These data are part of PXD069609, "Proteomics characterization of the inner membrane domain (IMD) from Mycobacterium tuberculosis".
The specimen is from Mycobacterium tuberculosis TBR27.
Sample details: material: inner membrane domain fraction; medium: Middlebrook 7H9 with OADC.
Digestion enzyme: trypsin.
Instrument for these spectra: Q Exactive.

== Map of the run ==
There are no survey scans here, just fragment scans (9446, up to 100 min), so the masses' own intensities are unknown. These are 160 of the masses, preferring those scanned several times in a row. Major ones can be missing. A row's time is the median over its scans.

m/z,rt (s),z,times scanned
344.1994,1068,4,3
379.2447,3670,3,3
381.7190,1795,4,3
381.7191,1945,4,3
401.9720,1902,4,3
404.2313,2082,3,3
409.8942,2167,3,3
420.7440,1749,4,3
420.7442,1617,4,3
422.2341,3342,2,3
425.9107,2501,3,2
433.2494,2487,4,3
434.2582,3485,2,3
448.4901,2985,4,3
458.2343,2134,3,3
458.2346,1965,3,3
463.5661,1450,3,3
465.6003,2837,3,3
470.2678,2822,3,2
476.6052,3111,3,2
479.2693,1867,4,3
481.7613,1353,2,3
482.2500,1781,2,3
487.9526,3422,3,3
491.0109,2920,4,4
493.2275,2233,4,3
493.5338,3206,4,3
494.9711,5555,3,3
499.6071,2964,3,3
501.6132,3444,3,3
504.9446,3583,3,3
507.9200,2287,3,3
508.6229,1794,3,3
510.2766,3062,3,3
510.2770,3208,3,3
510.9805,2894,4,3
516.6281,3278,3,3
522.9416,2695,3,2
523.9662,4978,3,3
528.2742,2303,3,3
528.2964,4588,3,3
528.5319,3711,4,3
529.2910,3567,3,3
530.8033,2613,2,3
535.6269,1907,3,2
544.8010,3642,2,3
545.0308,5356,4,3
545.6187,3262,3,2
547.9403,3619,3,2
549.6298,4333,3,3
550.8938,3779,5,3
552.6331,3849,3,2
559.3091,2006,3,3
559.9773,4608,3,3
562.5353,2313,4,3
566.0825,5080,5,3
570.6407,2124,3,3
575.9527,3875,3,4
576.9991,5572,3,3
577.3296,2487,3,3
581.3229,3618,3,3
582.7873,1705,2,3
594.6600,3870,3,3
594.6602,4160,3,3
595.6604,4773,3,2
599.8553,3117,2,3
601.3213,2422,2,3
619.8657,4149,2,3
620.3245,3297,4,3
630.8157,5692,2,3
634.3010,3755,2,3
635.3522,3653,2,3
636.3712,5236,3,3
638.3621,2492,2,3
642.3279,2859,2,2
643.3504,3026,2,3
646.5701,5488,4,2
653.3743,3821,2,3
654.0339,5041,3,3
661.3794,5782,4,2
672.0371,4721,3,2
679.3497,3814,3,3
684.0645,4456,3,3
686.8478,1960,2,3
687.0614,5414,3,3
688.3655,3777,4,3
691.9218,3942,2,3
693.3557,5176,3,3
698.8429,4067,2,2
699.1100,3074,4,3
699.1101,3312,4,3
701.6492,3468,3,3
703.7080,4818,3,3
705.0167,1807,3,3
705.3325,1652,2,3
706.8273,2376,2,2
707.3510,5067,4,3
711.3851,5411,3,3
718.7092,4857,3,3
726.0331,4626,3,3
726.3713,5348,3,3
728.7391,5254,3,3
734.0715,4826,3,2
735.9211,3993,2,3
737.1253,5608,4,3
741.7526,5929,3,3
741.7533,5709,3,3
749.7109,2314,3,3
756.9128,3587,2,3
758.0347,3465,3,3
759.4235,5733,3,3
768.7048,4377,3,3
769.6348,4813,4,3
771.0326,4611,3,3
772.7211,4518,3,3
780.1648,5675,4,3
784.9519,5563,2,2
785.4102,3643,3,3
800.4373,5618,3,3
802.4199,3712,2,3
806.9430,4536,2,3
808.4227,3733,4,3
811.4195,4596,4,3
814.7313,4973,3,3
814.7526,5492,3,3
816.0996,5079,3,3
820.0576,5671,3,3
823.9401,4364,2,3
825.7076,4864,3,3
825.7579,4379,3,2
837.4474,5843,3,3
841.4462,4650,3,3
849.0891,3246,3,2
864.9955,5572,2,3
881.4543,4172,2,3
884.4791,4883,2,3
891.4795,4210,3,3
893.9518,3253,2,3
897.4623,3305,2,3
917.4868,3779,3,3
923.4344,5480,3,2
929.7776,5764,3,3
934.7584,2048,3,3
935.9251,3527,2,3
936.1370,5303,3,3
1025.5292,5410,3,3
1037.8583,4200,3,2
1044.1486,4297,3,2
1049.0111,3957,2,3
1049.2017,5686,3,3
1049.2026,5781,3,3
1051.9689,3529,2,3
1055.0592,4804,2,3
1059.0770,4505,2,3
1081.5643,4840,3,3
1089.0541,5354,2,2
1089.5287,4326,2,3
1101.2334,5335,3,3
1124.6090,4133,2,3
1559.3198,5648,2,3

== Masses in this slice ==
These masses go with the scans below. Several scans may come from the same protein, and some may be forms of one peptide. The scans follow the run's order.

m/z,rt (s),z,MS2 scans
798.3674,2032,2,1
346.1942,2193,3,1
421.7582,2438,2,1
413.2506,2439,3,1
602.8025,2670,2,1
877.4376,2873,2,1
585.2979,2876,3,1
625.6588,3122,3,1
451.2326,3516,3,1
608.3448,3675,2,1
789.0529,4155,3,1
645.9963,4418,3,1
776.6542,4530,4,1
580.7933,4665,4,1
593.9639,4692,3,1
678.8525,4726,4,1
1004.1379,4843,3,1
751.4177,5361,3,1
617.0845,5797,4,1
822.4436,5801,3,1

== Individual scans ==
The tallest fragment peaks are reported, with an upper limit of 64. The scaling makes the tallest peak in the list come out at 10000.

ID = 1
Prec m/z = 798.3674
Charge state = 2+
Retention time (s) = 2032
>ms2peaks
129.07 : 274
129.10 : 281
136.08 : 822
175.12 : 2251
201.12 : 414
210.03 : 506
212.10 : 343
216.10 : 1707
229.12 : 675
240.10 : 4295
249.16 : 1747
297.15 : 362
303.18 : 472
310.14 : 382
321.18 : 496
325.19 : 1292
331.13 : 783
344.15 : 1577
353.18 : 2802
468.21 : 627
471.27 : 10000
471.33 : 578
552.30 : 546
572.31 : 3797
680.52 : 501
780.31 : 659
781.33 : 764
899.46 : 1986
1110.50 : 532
Identified fragments: 175.12: y1, 303.18: y2, 471.27: y4, 572.31: y5, 899.46: y8, 240.10: b2, 353.18: b3, 468.21: b4, 212.10: a2, 325.19: a3, 201.12: internal LD-CO, 216.10: internal NT, 229.12: internal LD, 297.15: internal PAQ, 331.13: internal DNT, 344.15: internal LDD
Suggested sequence: [Gln->pyro-Glu]-QQLDDNTPETPAQR (prob. 0.99)

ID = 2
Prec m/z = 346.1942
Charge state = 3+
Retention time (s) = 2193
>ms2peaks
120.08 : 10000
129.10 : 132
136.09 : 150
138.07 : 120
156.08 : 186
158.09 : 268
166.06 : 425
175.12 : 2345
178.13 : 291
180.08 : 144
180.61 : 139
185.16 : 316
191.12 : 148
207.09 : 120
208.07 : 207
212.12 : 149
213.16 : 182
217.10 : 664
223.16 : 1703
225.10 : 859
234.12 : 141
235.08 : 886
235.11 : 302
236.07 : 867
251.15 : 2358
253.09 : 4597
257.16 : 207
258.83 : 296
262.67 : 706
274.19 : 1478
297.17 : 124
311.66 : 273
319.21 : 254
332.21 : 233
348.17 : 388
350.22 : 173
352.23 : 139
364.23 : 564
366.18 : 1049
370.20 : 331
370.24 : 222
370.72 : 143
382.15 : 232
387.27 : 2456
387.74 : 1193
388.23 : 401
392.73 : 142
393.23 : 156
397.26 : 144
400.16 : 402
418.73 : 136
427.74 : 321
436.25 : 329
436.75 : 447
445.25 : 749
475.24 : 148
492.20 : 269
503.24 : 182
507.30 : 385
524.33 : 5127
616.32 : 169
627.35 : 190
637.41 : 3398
Identified fragments: 175.12: y1, 274.19: y2, 387.27: y3, 524.33: y4, 262.67: y4^2+, 637.41: y5, 319.21: y5^2+, 387.74: y6^2+, 258.83: y6^3+, 445.25: y7^2+, 297.17: y7^3+, 400.16: b3, 158.09: y1-NH3, 257.16: y2-NH3, 370.24: y3-NH3, 507.30: y4-NH3, 436.25: y7-H2O^2+, 382.15: b3-H2O, 235.11: a2, 185.16: internal LV-CO, 213.16: internal LV, 223.16: internal HL-CO, 225.10: internal DH-CO, 251.15: internal HL, 253.09: internal DH, 350.22: internal HLV, 364.23: internal LHL, 366.18: internal DHL, 503.24: internal DHLH, 120.08: imm. F
Suggested sequence: FDHLHLVR (prob. 0.99)

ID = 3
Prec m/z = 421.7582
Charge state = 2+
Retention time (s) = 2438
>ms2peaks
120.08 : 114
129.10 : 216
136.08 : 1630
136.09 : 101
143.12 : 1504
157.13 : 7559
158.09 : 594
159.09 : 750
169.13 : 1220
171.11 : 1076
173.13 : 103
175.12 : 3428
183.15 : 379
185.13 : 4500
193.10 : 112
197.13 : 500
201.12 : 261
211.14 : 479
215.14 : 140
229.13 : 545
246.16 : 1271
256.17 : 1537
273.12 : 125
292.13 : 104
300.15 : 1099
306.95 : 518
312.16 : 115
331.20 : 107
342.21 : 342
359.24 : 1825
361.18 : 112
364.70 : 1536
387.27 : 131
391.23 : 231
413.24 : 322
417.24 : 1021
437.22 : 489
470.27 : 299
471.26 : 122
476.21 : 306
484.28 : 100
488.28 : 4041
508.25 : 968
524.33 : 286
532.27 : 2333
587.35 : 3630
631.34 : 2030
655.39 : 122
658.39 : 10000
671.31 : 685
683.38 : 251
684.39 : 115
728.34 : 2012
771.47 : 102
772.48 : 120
Identified fragments: 175.12: y1, 246.16: y2, 359.24: y3, 488.28: y4, 587.35: y5, 658.39: y6, 771.47: y7, 185.13: b2, 256.17: b3, 484.28: b5, 158.09: y1-NH3, 229.13: y2-NH3, 342.21: y3-NH3, 470.27: y4-H2O, 471.26: y4-NH3, 157.13: a2, 143.12: internal AV-CO, 171.11: internal AV, 300.15: internal AVE, 413.24: internal LAVE
Suggested sequence: ALAVEIAR (prob. 0.99)

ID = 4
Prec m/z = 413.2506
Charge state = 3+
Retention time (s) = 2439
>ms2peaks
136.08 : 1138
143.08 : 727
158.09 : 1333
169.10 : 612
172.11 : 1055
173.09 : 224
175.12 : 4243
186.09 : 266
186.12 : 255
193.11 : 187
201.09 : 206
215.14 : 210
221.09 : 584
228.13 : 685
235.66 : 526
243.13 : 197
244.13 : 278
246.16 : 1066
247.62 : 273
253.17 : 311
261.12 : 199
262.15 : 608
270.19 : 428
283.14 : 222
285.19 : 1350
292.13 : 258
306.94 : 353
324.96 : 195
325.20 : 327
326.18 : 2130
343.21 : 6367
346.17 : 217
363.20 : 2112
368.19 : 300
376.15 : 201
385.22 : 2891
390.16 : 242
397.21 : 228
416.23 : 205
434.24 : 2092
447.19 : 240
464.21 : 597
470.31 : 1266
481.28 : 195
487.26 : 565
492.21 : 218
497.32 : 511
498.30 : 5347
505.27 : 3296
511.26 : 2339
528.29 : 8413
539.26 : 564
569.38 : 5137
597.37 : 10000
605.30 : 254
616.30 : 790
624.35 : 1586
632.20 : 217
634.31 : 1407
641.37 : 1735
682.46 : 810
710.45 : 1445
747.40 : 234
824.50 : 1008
Identified fragments: 175.12: y1, 246.16: y2, 343.21: y3, 172.11: y3^2+, 528.29: y5, 641.37: y6, 270.19: b2, 385.22: b3, 193.11: b3^2+, 498.30: b4, 597.37: b5, 710.45: b6, 824.50: b7, 158.09: y1-NH3, 325.20: y3-H2O, 326.18: y3-NH3, 511.26: y5-NH3, 624.35: y6-NH3, 253.17: b2-NH3, 368.19: b3-NH3, 481.28: b4-NH3, 470.31: a4, 569.38: a5, 682.46: a6, 169.10: internal AP, 186.09: internal NA, 228.13: internal IN, 283.14: internal NAP
Suggested sequence: LRDLVINAPAR (prob. 0.99)
Probably co-isolated: AAEGYLEAATSR (3+), giving 143.08: b2, 262.15: y2, 363.20: y3, 434.24: y4, 492.21: b5, 505.27: y5, 605.30: b6, 634.31: y6, 747.40: y7

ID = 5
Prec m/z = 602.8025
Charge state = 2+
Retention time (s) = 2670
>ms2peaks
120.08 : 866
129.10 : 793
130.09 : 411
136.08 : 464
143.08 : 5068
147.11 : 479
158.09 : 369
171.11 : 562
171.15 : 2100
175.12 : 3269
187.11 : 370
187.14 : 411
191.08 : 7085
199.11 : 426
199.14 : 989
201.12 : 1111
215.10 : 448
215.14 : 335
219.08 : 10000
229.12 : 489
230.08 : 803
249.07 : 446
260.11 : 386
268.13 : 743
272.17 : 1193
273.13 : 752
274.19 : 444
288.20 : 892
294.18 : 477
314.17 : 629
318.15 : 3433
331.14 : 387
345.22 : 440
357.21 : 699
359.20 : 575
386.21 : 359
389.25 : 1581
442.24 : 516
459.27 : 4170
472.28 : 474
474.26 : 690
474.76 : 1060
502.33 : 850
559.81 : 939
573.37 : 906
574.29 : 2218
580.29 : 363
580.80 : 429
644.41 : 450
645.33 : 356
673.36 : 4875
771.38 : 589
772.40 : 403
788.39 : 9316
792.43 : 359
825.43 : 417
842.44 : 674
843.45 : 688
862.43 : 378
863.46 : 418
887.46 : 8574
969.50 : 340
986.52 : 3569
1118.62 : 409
Identified fragments: 175.12: y1, 274.19: y2, 345.22: y3, 459.27: y4, 574.29: y5, 673.36: y6, 788.39: y7, 887.46: y8, 986.52: y9, 219.08: b2, 318.15: b3, 158.09: y1-NH3, 442.24: y4-NH3, 969.50: y9-NH3, 191.08: a2, 171.11: internal AV, 171.15: internal VV-CO, 187.11: internal VD-CO, 199.14: internal VV, 215.10: internal VD, 230.08: internal DN, 314.17: internal VVD
Suggested sequence: SMVVDVDNAVR (prob. 0.99)

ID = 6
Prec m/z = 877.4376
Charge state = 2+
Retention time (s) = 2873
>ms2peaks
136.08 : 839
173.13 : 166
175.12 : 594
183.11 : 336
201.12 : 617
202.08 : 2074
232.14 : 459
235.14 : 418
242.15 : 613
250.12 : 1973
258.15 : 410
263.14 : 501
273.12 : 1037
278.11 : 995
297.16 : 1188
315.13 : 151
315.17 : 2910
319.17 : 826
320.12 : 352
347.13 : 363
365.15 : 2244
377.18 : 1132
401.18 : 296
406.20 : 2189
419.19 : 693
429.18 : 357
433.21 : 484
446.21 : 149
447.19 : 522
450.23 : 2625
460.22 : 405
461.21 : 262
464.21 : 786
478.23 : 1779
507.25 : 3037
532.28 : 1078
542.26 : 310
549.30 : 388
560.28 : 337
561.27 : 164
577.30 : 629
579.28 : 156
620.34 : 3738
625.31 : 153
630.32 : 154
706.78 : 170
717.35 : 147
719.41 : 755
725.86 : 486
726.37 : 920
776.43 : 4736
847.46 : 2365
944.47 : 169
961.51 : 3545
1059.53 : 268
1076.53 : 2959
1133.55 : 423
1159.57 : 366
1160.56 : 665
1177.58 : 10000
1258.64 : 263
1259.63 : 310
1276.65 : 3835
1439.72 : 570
Identified fragments: 175.12: y1, 232.14: y2, 319.17: y3, 406.20: y4, 507.25: y5, 620.34: y6, 719.41: y7, 776.43: y8, 847.46: y9, 961.51: y10, 1076.53: y11, 1177.58: y12, 1276.65: y13, 1439.72: y14, 201.12: b2, 315.17: b3, 478.23: b4, 577.30: b5, 944.47: y10-NH3, 1159.57: y12-H2O, 1160.56: y12-NH3, 1258.64: y13-H2O, 1259.63: y13-NH3, 183.11: b2-H2O, 297.16: b3-H2O, 460.22: b4-H2O, 461.21: b4-NH3, 560.28: b5-NH3, 173.13: a2, 450.23: a4, 549.30: a5, 202.08: internal SN, 235.14: internal YV-CO, 250.12: internal NY-CO, 263.14: internal YV, 278.11: internal NY, 347.13: internal SNY-H2O, 365.15: internal SNY, 377.18: internal NYV, 464.21: internal SNYV, 136.08: imm. Y
Suggested sequence: LSNYVTDNAGVLTSSGR (prob. 0.99)

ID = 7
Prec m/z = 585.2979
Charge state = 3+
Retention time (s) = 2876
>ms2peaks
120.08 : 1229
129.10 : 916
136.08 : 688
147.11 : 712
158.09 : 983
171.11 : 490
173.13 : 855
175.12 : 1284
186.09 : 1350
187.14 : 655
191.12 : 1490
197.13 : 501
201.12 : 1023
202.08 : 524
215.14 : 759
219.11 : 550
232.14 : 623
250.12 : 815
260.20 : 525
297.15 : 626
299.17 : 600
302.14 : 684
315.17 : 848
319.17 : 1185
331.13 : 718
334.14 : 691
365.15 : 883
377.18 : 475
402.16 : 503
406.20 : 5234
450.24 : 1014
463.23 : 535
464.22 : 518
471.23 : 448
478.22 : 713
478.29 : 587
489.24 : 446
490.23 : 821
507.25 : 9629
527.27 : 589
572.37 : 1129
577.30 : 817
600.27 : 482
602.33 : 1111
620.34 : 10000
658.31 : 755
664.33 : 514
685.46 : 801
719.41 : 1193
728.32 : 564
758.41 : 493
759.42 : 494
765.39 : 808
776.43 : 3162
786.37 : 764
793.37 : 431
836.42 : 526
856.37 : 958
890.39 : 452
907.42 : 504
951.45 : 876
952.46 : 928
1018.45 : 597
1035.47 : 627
The same neutral mass as scan 6, at another charge and at about the same time. The peaks in common include scan 6's y1, y2, y3, y4, y5, y6, y7 and y8.
Identified fragments: 175.12: y1, 232.14: y2, 319.17: y3, 406.20: y4, 507.25: y5, 620.34: y6, 719.41: y7, 776.43: y8, 201.12: b2, 315.17: b3, 577.30: b5, 793.37: b7, 907.42: b8, 1035.47: b10, 158.09: y1-NH3, 302.14: y3-NH3, 489.24: y5-H2O, 490.23: y5-NH3, 602.33: y6-H2O, 758.41: y8-H2O, 297.15: b3-H2O, 890.39: b8-NH3, 1018.45: b10-NH3, 173.13: a2, 765.39: a7, 186.09: internal NA, 187.14: internal LT-CO, 197.13: internal LT-H2O, 202.08: internal SN, 215.14: internal LT, 331.13: internal TDN, 365.15: internal SNY, 377.18: internal NYV, 402.16: internal TDNA, 464.22: internal SNYV, 136.08: imm. Y
Suggested sequence: LSNYVTDNAGVLTSSGR (prob. 0.99)

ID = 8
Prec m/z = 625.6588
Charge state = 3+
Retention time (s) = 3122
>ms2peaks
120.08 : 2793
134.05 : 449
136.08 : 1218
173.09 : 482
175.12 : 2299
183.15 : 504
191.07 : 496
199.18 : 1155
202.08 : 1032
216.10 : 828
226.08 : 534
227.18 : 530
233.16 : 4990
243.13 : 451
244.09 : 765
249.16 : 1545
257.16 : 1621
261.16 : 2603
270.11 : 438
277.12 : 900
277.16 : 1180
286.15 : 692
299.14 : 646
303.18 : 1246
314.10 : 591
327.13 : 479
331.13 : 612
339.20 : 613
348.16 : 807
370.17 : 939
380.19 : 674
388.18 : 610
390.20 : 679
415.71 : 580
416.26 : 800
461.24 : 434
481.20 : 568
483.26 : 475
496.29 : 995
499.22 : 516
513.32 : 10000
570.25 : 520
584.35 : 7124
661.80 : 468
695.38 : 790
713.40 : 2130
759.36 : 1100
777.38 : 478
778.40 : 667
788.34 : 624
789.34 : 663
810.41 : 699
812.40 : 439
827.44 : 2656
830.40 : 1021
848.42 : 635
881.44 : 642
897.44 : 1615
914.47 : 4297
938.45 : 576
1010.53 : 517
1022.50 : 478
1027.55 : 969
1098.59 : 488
Identified fragments: 175.12: y1, 303.18: y2, 416.26: y3, 513.32: y4, 257.16: y4^2+, 584.35: y5, 713.40: y6, 827.44: y7, 914.47: y8, 1027.55: y9, 1098.59: y10, 881.44: y17^2+, 261.16: b2, 390.20: b3, 461.24: b4, 777.38: b8, 848.42: b9, 286.15: y2-NH3, 496.29: y4-NH3, 695.38: y6-H2O, 810.41: y7-NH3, 897.44: y8-NH3, 1010.53: y9-NH3, 759.36: b8-H2O, 830.40: b9-H2O, 233.16: a2, 173.09: internal AT, 202.08: internal SN, 216.10: internal ASG, 226.08: internal NE-H2O, 244.09: internal NE, 277.12: internal FE, 331.13: internal SNE, 339.20: internal PIQ, 348.16: internal FEA, 120.08: imm. F
Suggested sequence: LFEASGATALSNEAPIQR (prob. 0.99)

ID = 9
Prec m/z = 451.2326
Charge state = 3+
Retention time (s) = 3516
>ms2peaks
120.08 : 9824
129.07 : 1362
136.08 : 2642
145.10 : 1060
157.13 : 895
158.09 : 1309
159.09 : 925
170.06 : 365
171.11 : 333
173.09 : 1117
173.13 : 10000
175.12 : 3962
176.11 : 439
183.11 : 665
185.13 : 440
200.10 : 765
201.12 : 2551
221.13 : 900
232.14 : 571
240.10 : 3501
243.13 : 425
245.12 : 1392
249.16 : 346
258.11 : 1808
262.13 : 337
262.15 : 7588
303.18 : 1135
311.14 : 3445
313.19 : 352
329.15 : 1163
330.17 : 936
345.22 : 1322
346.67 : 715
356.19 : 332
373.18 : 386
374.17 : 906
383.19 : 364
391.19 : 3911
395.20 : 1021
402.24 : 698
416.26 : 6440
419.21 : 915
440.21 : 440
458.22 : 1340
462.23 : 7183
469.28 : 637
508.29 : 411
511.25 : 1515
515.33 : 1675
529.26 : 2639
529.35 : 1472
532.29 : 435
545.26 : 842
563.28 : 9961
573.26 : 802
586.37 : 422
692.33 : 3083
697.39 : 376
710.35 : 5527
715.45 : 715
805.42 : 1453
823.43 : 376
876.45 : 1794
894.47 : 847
Identified fragments: 175.12: y1, 262.15: y2, 391.19: y3, 462.23: y4, 563.28: y5, 710.35: y6, 823.43: y7, 894.47: y8, 201.12: b2, 330.17: b3, 458.22: b4, 529.26: b5, 158.09: y1-NH3, 245.12: y2-NH3, 373.18: y3-H2O, 545.26: y5-H2O, 692.33: y6-H2O, 346.67: y6-H2O^2+, 805.42: y7-H2O, 876.45: y8-H2O, 183.11: b2-H2O, 440.21: b4-H2O, 511.25: b5-H2O, 173.13: a2, 145.10: internal TA-CO, 157.13: internal AL-CO, 173.09: internal TA, 185.13: internal AL, 200.10: internal QA, 240.10: internal EQ-H2O, 243.13: internal LE, 258.11: internal EQ, 311.14: internal EQA-H2O, 313.19: internal QAL, 329.15: internal EQA, 120.08: imm. F
Suggested sequence: SLEQALFTAESR (prob. 0.99)
Probably co-isolated: VQQIIDAAVALGR (3+), giving 232.14: y2, 345.22: y3, 356.19: b3, 416.26: y4, 469.28: b4, 515.33: y5, 586.37: y6, 697.39: b6

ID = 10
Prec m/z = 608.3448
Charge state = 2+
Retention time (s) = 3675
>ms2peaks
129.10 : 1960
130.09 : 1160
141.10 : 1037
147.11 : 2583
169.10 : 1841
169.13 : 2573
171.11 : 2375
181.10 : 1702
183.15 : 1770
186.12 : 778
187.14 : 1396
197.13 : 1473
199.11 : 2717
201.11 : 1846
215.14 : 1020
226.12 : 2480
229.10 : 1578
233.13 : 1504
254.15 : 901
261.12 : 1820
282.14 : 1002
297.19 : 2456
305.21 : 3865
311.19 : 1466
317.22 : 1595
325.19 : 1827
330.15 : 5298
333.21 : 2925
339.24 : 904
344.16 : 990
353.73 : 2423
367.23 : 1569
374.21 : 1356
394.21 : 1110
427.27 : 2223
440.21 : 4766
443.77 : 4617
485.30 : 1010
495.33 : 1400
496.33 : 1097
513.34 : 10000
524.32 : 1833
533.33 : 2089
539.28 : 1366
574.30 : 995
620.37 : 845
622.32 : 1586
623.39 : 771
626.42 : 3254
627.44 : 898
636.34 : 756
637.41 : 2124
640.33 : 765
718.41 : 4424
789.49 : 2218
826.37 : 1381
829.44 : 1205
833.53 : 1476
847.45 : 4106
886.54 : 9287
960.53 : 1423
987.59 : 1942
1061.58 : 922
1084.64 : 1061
Identified fragments: 147.11: y1, 317.22: y3, 513.34: y5, 626.42: y6, 789.49: y7, 886.54: y8, 443.77: y8^2+, 987.59: y9, 1084.64: y10, 229.10: b2, 330.15: b3, 129.10: y1-H2O, 130.09: y1-NH3, 485.30: y9-H2O^2+, 201.11: a2, 254.15: internal PVG, 367.23: internal LPVG, 374.21: internal PYL, 627.44: y6 isotope
Suggested sequence: MPTPYLPVGLK (prob. 0.99)
Probably co-isolated: IGKQPIPVPAGVDVTIEGQSISVK (4+), giving 171.11: b2, 333.21: y3, 427.27: b4, 524.32: b5, 533.33: y5, 637.41: b6, 718.41: y7, 833.53: b8, 847.45: y8, 960.53: y9, 1061.58: y10

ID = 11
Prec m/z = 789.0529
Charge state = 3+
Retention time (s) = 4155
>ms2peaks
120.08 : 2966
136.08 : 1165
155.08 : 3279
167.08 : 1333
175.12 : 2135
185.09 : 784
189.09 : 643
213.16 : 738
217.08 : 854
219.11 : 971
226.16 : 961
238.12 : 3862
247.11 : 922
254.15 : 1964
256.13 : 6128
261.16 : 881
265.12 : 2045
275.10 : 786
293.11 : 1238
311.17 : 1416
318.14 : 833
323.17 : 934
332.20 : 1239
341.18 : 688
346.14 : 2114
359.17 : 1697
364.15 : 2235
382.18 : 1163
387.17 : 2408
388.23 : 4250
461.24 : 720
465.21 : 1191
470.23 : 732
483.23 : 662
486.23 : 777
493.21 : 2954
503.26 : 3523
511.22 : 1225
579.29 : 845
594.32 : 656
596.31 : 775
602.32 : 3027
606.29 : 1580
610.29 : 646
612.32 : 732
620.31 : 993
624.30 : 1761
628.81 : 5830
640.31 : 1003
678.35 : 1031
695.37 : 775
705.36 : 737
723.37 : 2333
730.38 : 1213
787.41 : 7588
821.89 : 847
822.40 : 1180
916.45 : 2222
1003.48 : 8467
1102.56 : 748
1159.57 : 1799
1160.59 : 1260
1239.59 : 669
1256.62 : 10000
Identified fragments: 175.12: y1, 388.23: y3, 503.26: y4, 602.32: y5, 730.38: y6, 787.41: y7, 916.45: y8, 1003.48: y9, 1102.56: y10, 1159.57: y11, 1256.62: y12, 628.81: y12^2+, 821.89: y16^2+, 293.11: b2, 364.15: b3, 511.22: b4, 624.30: b5, 723.37: b6, 486.23: y4-NH3, 1239.59: y12-NH3, 620.31: y12-NH3^2+, 275.10: b2-H2O, 346.14: b3-H2O, 493.21: b4-H2O, 606.29: b5-H2O, 705.36: b6-H2O, 265.12: a2, 483.23: a4, 596.31: a5, 695.37: a6, 155.08: internal PG, 167.08: internal PS-H2O, 185.09: internal PS, 189.09: internal SE-CO, 213.16: internal LV, 217.08: internal SE, 219.11: internal AF, 238.12: internal PSA-H2O, 254.15: internal PGV, 256.13: internal PSA, 261.16: internal FL, 332.20: internal AFL, 341.18: internal PGVS, 382.18: internal YAF, 387.17: internal PSAM, 470.23: internal PGVSE, 120.08: imm. F, 136.08: imm. Y, 822.40: y16^2+ isotope, 1160.59: y11 isotope
Suggested sequence: EYAFLVPSAMPGVSEGQVDNVR (prob. 0.99)

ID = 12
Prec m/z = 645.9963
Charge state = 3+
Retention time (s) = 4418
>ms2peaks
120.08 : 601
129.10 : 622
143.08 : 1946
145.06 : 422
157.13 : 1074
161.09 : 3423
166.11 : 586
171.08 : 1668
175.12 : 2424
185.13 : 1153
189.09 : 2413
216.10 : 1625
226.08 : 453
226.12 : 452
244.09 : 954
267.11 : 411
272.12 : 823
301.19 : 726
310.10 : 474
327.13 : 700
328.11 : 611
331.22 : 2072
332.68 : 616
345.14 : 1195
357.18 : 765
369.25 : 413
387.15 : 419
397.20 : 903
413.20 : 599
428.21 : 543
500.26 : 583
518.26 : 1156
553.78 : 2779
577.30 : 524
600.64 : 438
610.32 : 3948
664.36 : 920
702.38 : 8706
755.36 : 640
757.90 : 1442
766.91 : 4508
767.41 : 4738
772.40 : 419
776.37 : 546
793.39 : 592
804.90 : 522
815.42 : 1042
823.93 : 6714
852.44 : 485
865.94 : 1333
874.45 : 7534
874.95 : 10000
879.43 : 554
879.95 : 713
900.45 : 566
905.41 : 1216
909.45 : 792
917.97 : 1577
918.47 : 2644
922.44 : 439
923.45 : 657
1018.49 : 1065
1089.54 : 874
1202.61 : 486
Identified fragments: 175.12: y1, 331.22: y2, 166.11: y2^2+, 664.36: y5, 332.68: y5^2+, 793.39: y6, 397.20: y6^2+, 922.44: y7, 518.26: y8^2+, 553.78: y9^2+, 610.32: y10^2+, 702.38: y12^2+, 766.91: y13^2+, 823.93: y14^2+, 874.45: y15^2+, 917.97: y16^2+, 189.09: b2, 500.26: y4-NH3, 776.37: y6-NH3, 905.41: y7-NH3, 1018.49: y8-NH3, 1089.54: y9-NH3, 1202.61: y10-NH3, 757.90: y13-H2O^2+, 815.42: y14-NH3^2+, 865.94: y15-NH3^2+, 909.45: y16-NH3^2+, 171.08: b2-H2O, 272.12: b3-H2O, 387.15: b4-NH3, 161.09: a2, 157.13: internal LA-CO, 185.13: internal LA, 216.10: internal TN, 226.08: internal NE-H2O, 244.09: internal NE, 327.13: internal TNE-H2O, 345.14: internal TNE, 357.18: internal NEL, 369.25: internal LALA, 428.21: internal NELA, 120.08: imm. F, 767.41: y13^2+ isotope, 874.95: y15^2+ isotope, 918.47: y16^2+ isotope
Suggested sequence: TSTNELALAIEEFGERR (prob. 0.99)

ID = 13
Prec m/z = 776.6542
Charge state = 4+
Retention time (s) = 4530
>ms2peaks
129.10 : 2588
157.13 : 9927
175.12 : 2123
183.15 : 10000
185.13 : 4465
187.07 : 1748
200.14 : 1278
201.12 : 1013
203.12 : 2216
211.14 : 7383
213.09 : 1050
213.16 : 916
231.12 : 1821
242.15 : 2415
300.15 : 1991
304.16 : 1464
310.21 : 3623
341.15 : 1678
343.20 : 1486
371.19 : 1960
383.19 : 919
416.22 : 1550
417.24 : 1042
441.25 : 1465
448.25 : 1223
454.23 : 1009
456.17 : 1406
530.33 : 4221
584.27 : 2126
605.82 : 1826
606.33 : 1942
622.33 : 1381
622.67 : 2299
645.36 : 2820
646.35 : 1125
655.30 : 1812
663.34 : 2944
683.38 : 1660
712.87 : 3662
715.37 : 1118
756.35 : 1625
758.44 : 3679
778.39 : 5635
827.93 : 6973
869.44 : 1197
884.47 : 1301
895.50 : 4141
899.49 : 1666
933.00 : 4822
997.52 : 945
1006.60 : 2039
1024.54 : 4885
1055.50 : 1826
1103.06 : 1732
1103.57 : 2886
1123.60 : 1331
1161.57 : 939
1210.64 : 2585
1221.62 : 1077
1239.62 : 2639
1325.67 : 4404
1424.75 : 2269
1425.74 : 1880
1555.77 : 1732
Identified fragments: 175.12: y1, 304.16: y2, 417.24: y3, 530.33: y4, 645.36: y5, 758.44: y6, 895.50: y7, 448.25: y7^2+, 1024.54: y8, 1123.60: y9, 1210.64: y10, 605.82: y10^2+, 1325.67: y11, 663.34: y11^2+, 1424.75: y12, 712.87: y12^2+, 1555.77: y13, 778.39: y13^2+, 827.93: y14^2+, 884.47: y15^2+, 933.00: y16^2+, 622.33: y16^3+, 1103.06: y20^2+, 185.13: b2, 242.15: b3, 371.19: b4, 899.49: b9, 1239.62: b13, 1221.62: b13-H2O, 157.13: a2, 343.20: a4, 183.15: internal PI-CO, 187.07: internal GE, 200.14: internal AK, 203.12: internal VM-CO, 211.14: internal PI, 213.09: internal DP, 213.16: internal IV, 231.12: internal VM, 300.15: internal LGE, 310.21: internal PIV, 341.15: internal PDGA, 416.22: internal TAKD, 441.25: internal PIVM, 606.33: y10^2+ isotope, 622.67: y16^3+ isotope, 646.35: y5 isotope, 1103.57: y20^2+ isotope, 1425.74: y12 isotope
Suggested sequence: ALGELTAKDPDGAPIVMVDSVEHLDLIER (prob. 0.99)

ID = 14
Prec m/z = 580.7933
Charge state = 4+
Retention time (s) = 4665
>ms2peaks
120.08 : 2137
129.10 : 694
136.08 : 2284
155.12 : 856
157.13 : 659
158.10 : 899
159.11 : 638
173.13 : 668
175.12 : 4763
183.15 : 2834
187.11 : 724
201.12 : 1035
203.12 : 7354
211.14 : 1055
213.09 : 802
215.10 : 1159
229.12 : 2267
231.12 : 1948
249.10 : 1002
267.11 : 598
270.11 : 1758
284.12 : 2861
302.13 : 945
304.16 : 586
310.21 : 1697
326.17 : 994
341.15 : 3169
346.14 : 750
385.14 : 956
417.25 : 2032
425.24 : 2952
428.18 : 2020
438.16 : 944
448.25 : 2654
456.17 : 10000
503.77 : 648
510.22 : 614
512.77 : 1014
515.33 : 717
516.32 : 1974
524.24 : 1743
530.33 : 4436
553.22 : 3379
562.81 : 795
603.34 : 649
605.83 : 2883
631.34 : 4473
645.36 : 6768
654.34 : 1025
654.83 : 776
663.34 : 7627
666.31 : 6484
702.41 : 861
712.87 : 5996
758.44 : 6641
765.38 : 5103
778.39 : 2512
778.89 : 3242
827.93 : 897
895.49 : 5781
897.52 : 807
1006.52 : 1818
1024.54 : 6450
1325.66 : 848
Relative to scan 13, the neutral mass is about 783.44 Da lighter. The peaks in common include that scan's y7^2+, y8, y10^2+, y11, y11^2+, y12^2+, y13^2+ and y14^2+. Moved by the same mass: that scan's b13 to 456.17 (b5 here).
Identified fragments: 175.12: y1, 304.16: y2, 417.25: y3, 530.33: y4, 645.36: y5, 758.44: y6, 895.49: y7, 448.25: y7^2+, 1024.54: y8, 512.77: y8^2+, 605.83: y10^2+, 1325.66: y11, 663.34: y11^2+, 712.87: y12^2+, 778.39: y13^2+, 827.93: y14^2+, 213.09: b2, 385.14: b4, 456.17: b5, 553.22: b6, 666.31: b7, 765.38: b8, 1006.52: y8-H2O, 503.77: y8-H2O^2+, 654.34: y11-H2O^2+, 654.83: y11-NH3^2+, 438.16: b5-H2O, 428.18: a5, 159.11: internal SV-CO, 183.15: internal PI-CO, 187.11: internal SV, 201.12: internal VE-CO, 203.12: internal VM-CO, 211.14: internal PI, 215.10: internal VD, 229.12: internal VE, 231.12: internal VM, 249.10: internal EH-H2O, 267.11: internal EH, 270.11: internal PDG, 284.12: internal VDS-H2O, 302.13: internal VDS, 310.21: internal PIV, 341.15: internal PDGA, 346.14: internal MVD, 778.89: y13^2+ isotope
Suggested sequence: DPDGAPIVMVDSVEHLDLIER (prob. 0.95)

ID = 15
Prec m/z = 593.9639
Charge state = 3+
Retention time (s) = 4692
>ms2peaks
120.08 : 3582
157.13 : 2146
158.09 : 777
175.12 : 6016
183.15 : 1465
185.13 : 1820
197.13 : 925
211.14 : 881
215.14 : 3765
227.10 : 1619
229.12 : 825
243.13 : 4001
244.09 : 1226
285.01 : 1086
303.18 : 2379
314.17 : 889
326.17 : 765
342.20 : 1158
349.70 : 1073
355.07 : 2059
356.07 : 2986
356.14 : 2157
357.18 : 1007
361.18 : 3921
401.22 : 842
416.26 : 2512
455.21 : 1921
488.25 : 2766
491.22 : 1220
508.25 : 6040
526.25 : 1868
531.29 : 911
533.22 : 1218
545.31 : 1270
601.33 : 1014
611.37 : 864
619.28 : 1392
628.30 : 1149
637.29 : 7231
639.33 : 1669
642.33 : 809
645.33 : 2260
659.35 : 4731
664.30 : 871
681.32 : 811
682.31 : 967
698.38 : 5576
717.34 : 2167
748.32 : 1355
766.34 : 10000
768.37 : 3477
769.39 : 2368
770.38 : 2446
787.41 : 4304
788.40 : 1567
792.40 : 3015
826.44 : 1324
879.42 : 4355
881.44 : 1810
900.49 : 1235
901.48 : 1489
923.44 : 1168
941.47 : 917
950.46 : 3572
Against scan 12, this peptide measures about 156.10 Da lighter. The peaks in common include that scan's y1. Moved by the same mass: that scan's y5 to 508.25 (y4 here), y6 to 637.29 (y5 here), y7 to 766.34 (y6 here).
Identified fragments: 175.12: y1, 361.18: y3, 508.25: y4, 637.29: y5, 766.34: y6, 879.42: y7, 950.46: y8, 533.22: b5, 717.34: b7, 158.09: y1-NH3, 491.22: y4-NH3, 619.28: y5-H2O, 748.32: y6-H2O, 157.13: internal LA-CO, 185.13: internal LA, 244.09: internal NE, 314.17: internal ELA, 357.18: internal NEL, 120.08: imm. F
Suggested sequence: TSTNELALAIEEFGER (prob. 0.99)
Probably co-isolated: LEVVGLILDGAPISPER (3+), giving 243.13: b2, 342.20: b3, 401.22: y3, 488.25: y4, 601.33: y5, 611.37: b6, 698.38: y6, 826.44: y8, 941.47: y9

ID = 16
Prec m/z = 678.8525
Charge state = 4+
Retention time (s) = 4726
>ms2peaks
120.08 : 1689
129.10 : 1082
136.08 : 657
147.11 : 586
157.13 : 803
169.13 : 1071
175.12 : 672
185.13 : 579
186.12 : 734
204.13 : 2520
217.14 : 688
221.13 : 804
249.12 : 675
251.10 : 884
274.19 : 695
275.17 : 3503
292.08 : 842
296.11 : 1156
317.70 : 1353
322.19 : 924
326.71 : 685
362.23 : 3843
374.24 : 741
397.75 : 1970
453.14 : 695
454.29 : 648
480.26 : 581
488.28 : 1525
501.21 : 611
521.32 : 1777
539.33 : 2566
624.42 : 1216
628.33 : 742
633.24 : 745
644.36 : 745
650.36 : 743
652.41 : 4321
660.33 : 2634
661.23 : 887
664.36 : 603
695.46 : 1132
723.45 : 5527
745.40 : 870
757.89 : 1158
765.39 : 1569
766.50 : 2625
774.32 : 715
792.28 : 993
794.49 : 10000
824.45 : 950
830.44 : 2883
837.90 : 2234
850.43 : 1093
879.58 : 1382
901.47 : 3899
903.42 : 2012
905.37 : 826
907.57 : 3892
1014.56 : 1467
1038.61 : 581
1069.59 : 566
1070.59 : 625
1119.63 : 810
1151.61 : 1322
Identified fragments: 147.11: y1, 204.13: y2, 275.17: y3, 374.24: y4, 488.28: y5, 660.33: y7, 830.44: y9, 901.47: y10, 1014.56: y11, 1151.61: y12, 757.89: y15^2+, 837.90: y16^2+, 903.42: y17^2+, 539.33: b5, 652.41: b6, 326.71: b6^2+, 723.45: b7, 362.23: b7^2+, 794.49: b8, 397.75: b8^2+, 907.57: b9, 454.29: b9^2+, 1038.61: b10, 628.33: b17^3+, 129.10: y1-H2O, 186.12: y2-H2O, 521.32: b5-H2O, 317.70: b6-H2O^2+, 624.42: a6, 695.46: a7, 766.50: a8, 879.58: a9, 157.13: internal AL-CO, 185.13: internal AL, 292.08: internal MC[Carbamidomethyl], 322.19: internal AHI, 453.14: internal C[Carbamidomethyl]YE, 501.21: internal YEAH, 136.08: imm. Y
Suggested sequence: RPALTLAALMC[Carbamidomethyl]YEAHIAGLGDNVAGK (prob. 0.99)

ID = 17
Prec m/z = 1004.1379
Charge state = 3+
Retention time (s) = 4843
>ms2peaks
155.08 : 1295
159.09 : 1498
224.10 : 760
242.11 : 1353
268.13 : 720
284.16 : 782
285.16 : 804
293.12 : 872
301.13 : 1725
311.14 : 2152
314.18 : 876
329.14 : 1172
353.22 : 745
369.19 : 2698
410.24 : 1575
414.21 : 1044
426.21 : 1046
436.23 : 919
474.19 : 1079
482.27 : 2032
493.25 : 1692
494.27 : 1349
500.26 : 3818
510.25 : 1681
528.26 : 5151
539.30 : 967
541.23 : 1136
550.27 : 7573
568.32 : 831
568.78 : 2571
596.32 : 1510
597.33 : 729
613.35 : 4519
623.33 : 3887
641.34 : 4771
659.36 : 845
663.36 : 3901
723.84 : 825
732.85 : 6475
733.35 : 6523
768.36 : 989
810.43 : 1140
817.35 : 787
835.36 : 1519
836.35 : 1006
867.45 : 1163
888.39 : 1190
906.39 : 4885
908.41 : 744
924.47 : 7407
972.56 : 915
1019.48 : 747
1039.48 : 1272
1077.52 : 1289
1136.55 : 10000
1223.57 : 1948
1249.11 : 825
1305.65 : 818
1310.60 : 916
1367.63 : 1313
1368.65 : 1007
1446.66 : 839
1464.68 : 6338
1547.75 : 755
Identified fragments: 436.23: y4, 493.25: y5, 550.27: y6, 663.36: y7, 810.43: y8, 867.45: y9, 924.47: y10, 1039.48: y11, 1136.55: y12, 568.78: y12^2+, 1223.57: y13, 1310.60: y14, 1367.63: y15, 1464.68: y16, 732.85: y16^2+, 768.36: y17^2+, 285.16: b4, 528.26: b6, 641.34: b7, 1446.66: y16-H2O, 723.84: y16-H2O^2+, 510.25: b6-H2O, 623.33: b7-H2O, 500.26: a6, 613.35: a7, 155.08: internal PG, 224.10: internal PGS-H2O, 242.11: internal PGS, 301.13: internal GGW, 329.14: internal PGSS, 414.21: internal LGGW, 474.19: internal PDGGF, 541.23: internal PGSSPD, 159.09: imm. W, 733.35: y16^2+ isotope, 1368.65: y15 isotope
Suggested sequence: GGLGGWIPTSFGGSSNAPGSSPDGGFLGGGGRF (prob. 0.99)

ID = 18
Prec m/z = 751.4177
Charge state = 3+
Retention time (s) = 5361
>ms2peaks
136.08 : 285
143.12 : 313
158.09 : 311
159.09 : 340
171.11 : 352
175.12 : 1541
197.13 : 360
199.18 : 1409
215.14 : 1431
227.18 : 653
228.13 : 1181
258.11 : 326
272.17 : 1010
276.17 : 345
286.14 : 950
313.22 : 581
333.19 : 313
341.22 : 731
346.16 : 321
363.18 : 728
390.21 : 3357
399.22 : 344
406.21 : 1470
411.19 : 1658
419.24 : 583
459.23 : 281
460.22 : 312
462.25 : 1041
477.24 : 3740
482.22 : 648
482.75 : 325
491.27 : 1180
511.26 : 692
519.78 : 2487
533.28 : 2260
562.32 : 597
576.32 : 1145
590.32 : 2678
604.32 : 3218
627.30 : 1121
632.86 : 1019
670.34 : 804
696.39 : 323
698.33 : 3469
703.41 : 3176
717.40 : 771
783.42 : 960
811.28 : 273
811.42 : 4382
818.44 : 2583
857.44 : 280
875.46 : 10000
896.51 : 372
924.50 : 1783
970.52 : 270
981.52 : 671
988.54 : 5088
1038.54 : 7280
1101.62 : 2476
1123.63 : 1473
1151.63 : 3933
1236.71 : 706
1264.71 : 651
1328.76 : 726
Identified fragments: 175.12: y1, 276.17: y2, 333.19: y3, 390.21: y4, 477.24: y5, 590.32: y6, 703.41: y7, 818.44: y8, 875.46: y9, 988.54: y10, 1101.62: y11, 1328.76: y14, 627.30: b7, 698.33: b8, 811.42: b9, 406.21: b9^2+, 924.50: b10, 981.52: b11, 491.27: b11^2+, 1038.54: b12, 519.78: b12^2+, 1151.63: b13, 576.32: b13^2+, 1264.71: b14, 632.86: b14^2+, 158.09: y1-NH3, 459.23: y5-H2O, 460.22: y5-NH3, 857.44: y9-H2O, 970.52: y10-H2O, 482.75: b11-NH3^2+, 511.26: b12-NH3^2+, 670.34: a8, 783.42: a9, 896.51: a10, 1123.63: a13, 1236.71: a14, 143.12: internal LG-CO, 171.11: internal LG, 199.18: internal IL-CO, 227.18: internal IL, 228.13: internal LGG, 286.14: internal IGD, 341.22: internal ILGG, 399.22: internal IIGD
Suggested sequence: RGGNNAGAILGGIIIGDLLSGGTR (prob. 0.99)

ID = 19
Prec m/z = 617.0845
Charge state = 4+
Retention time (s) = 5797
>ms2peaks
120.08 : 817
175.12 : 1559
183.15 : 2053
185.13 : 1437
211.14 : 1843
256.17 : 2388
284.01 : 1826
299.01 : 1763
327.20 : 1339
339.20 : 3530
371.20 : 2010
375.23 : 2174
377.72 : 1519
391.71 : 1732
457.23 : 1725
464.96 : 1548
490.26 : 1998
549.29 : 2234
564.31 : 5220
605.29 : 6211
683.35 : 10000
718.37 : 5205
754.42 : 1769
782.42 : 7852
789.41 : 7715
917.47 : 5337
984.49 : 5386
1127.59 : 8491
Identified fragments: 175.12: y1, 375.23: y3, 490.26: y4, 605.29: y5, 718.37: y6, 789.41: y7, 917.47: y8, 564.31: y10^2+, 371.20: b3, 683.35: b6, 782.42: b7, 391.71: b7^2+, 457.23: b8^2+, 984.49: b9, 549.29: b10^2+, 754.42: a7, 183.15: internal PL-CO, 185.13: internal AL, 211.14: internal PL, 256.17: internal ALA, 327.20: internal ALAA, 339.20: internal PLQ
Suggested sequence: RVDPTNVMALAAVPLQALDDLSR (prob. 0.99)

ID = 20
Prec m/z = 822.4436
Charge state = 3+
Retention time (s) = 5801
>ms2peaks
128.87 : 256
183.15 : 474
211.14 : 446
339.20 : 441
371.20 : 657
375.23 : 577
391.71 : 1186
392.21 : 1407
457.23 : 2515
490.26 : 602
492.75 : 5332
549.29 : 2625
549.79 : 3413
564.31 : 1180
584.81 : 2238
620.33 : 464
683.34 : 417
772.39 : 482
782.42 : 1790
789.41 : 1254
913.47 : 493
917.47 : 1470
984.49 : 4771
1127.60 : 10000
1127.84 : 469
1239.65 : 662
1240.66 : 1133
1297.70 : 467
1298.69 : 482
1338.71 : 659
Same neutral mass as scan 19, at another charge and at about the same time. The peaks in common include scan 19's b8^2+, b9, b10^2+, y3, y4, y7, y8 and y10^2+.
Identified fragments: 375.23: y3, 490.26: y4, 789.41: y7, 917.47: y8, 1127.60: y10, 564.31: y10^2+, 1297.70: y12, 371.20: b3, 683.34: b6, 782.42: b7, 391.71: b7^2+, 913.47: b8, 457.23: b8^2+, 984.49: b9, 492.75: b9^2+, 549.29: b10^2+, 584.81: b11^2+, 1239.65: b12, 620.33: b12^2+, 1338.71: b13, 183.15: internal PL-CO, 211.14: internal PL, 339.20: internal PLQ, 549.79: b10^2+ isotope, 1298.69: y12 isotope
Suggested sequence: RVDPTNVMALAAVPLQALDDLSR (prob. 0.99)

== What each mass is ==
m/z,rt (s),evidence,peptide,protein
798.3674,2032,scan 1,[Gln->pyro-Glu]-QQLDDNTPETPAQR,Rv2345
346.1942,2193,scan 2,FDHLHLVR,Amino acid deaminase/aldolase (A0ABD7H4Z4)
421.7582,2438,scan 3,ALAVEIAR,Amino acid deaminase/aldolase (A0ABD7H4Z4)
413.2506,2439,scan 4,LRDLVINAPAR,Rv2345
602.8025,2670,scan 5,SMVVDVDNAVR,Rv2345
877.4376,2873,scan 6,LSNYVTDNAGVLTSSGR,Rv2345
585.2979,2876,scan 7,LSNYVTDNAGVLTSSGR,Rv2345
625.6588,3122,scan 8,LFEASGATALSNEAPIQR,hsaA
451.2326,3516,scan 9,SLEQALFTAESR,Rv2345
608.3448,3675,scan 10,MPTPYLPVGLK,Amino acid deaminase/aldolase (A0ABD7H4Z4)
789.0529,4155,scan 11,EYAFLVPSAMPGVSEGQVDNVR,Rv2345
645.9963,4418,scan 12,TSTNELALAIEEFGERR,Rv2345
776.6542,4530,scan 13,ALGELTAKDPDGAPIVMVDSVEHLDLIER,Amino acid deaminase/aldolase (A0ABD7H4Z4)
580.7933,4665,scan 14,DPDGAPIVMVDSVEHLDLIER,Amino acid deaminase/aldolase (A0ABD7H4Z4)
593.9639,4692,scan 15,TSTNELALAIEEFGER,Rv2345
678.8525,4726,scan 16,RPALTLAALMC[Carbamidomethyl]YEAHIAGLGDNVAGK,Amino acid deaminase/aldolase (A0ABD7H4Z4)
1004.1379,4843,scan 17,GGLGGWIPTSFGGSSNAPGSSPDGGFLGGGGRF,Rv2345
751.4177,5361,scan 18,RGGNNAGAILGGIIIGDLLSGGTR,Rv2345
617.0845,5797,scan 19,RVDPTNVMALAAVPLQALDDLSR,Rv2345
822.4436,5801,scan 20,RVDPTNVMALAAVPLQALDDLSR,Rv2345

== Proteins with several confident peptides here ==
- Scans 1, 4, 5, 6, 7, 9, 11, 12, 15, 17, 18, 19 and 20: 11 peptides of UPF0603 protein Rv2345 (Rv2345, P9WFJ5). These scans cover residues 32-48, 107-128, 199-249, 272-285, 313-323, 517-528 and 604-660 of its 660 residues.
- Scans 2, 3, 10, 13, 14 and 16: 6 peptides of Amino acid deaminase/aldolase (DSJ38_18105, A0ABD7H4Z4). These scans cover residues 120-148, 188-221, 336-346 and 388-395 of its 414 residues.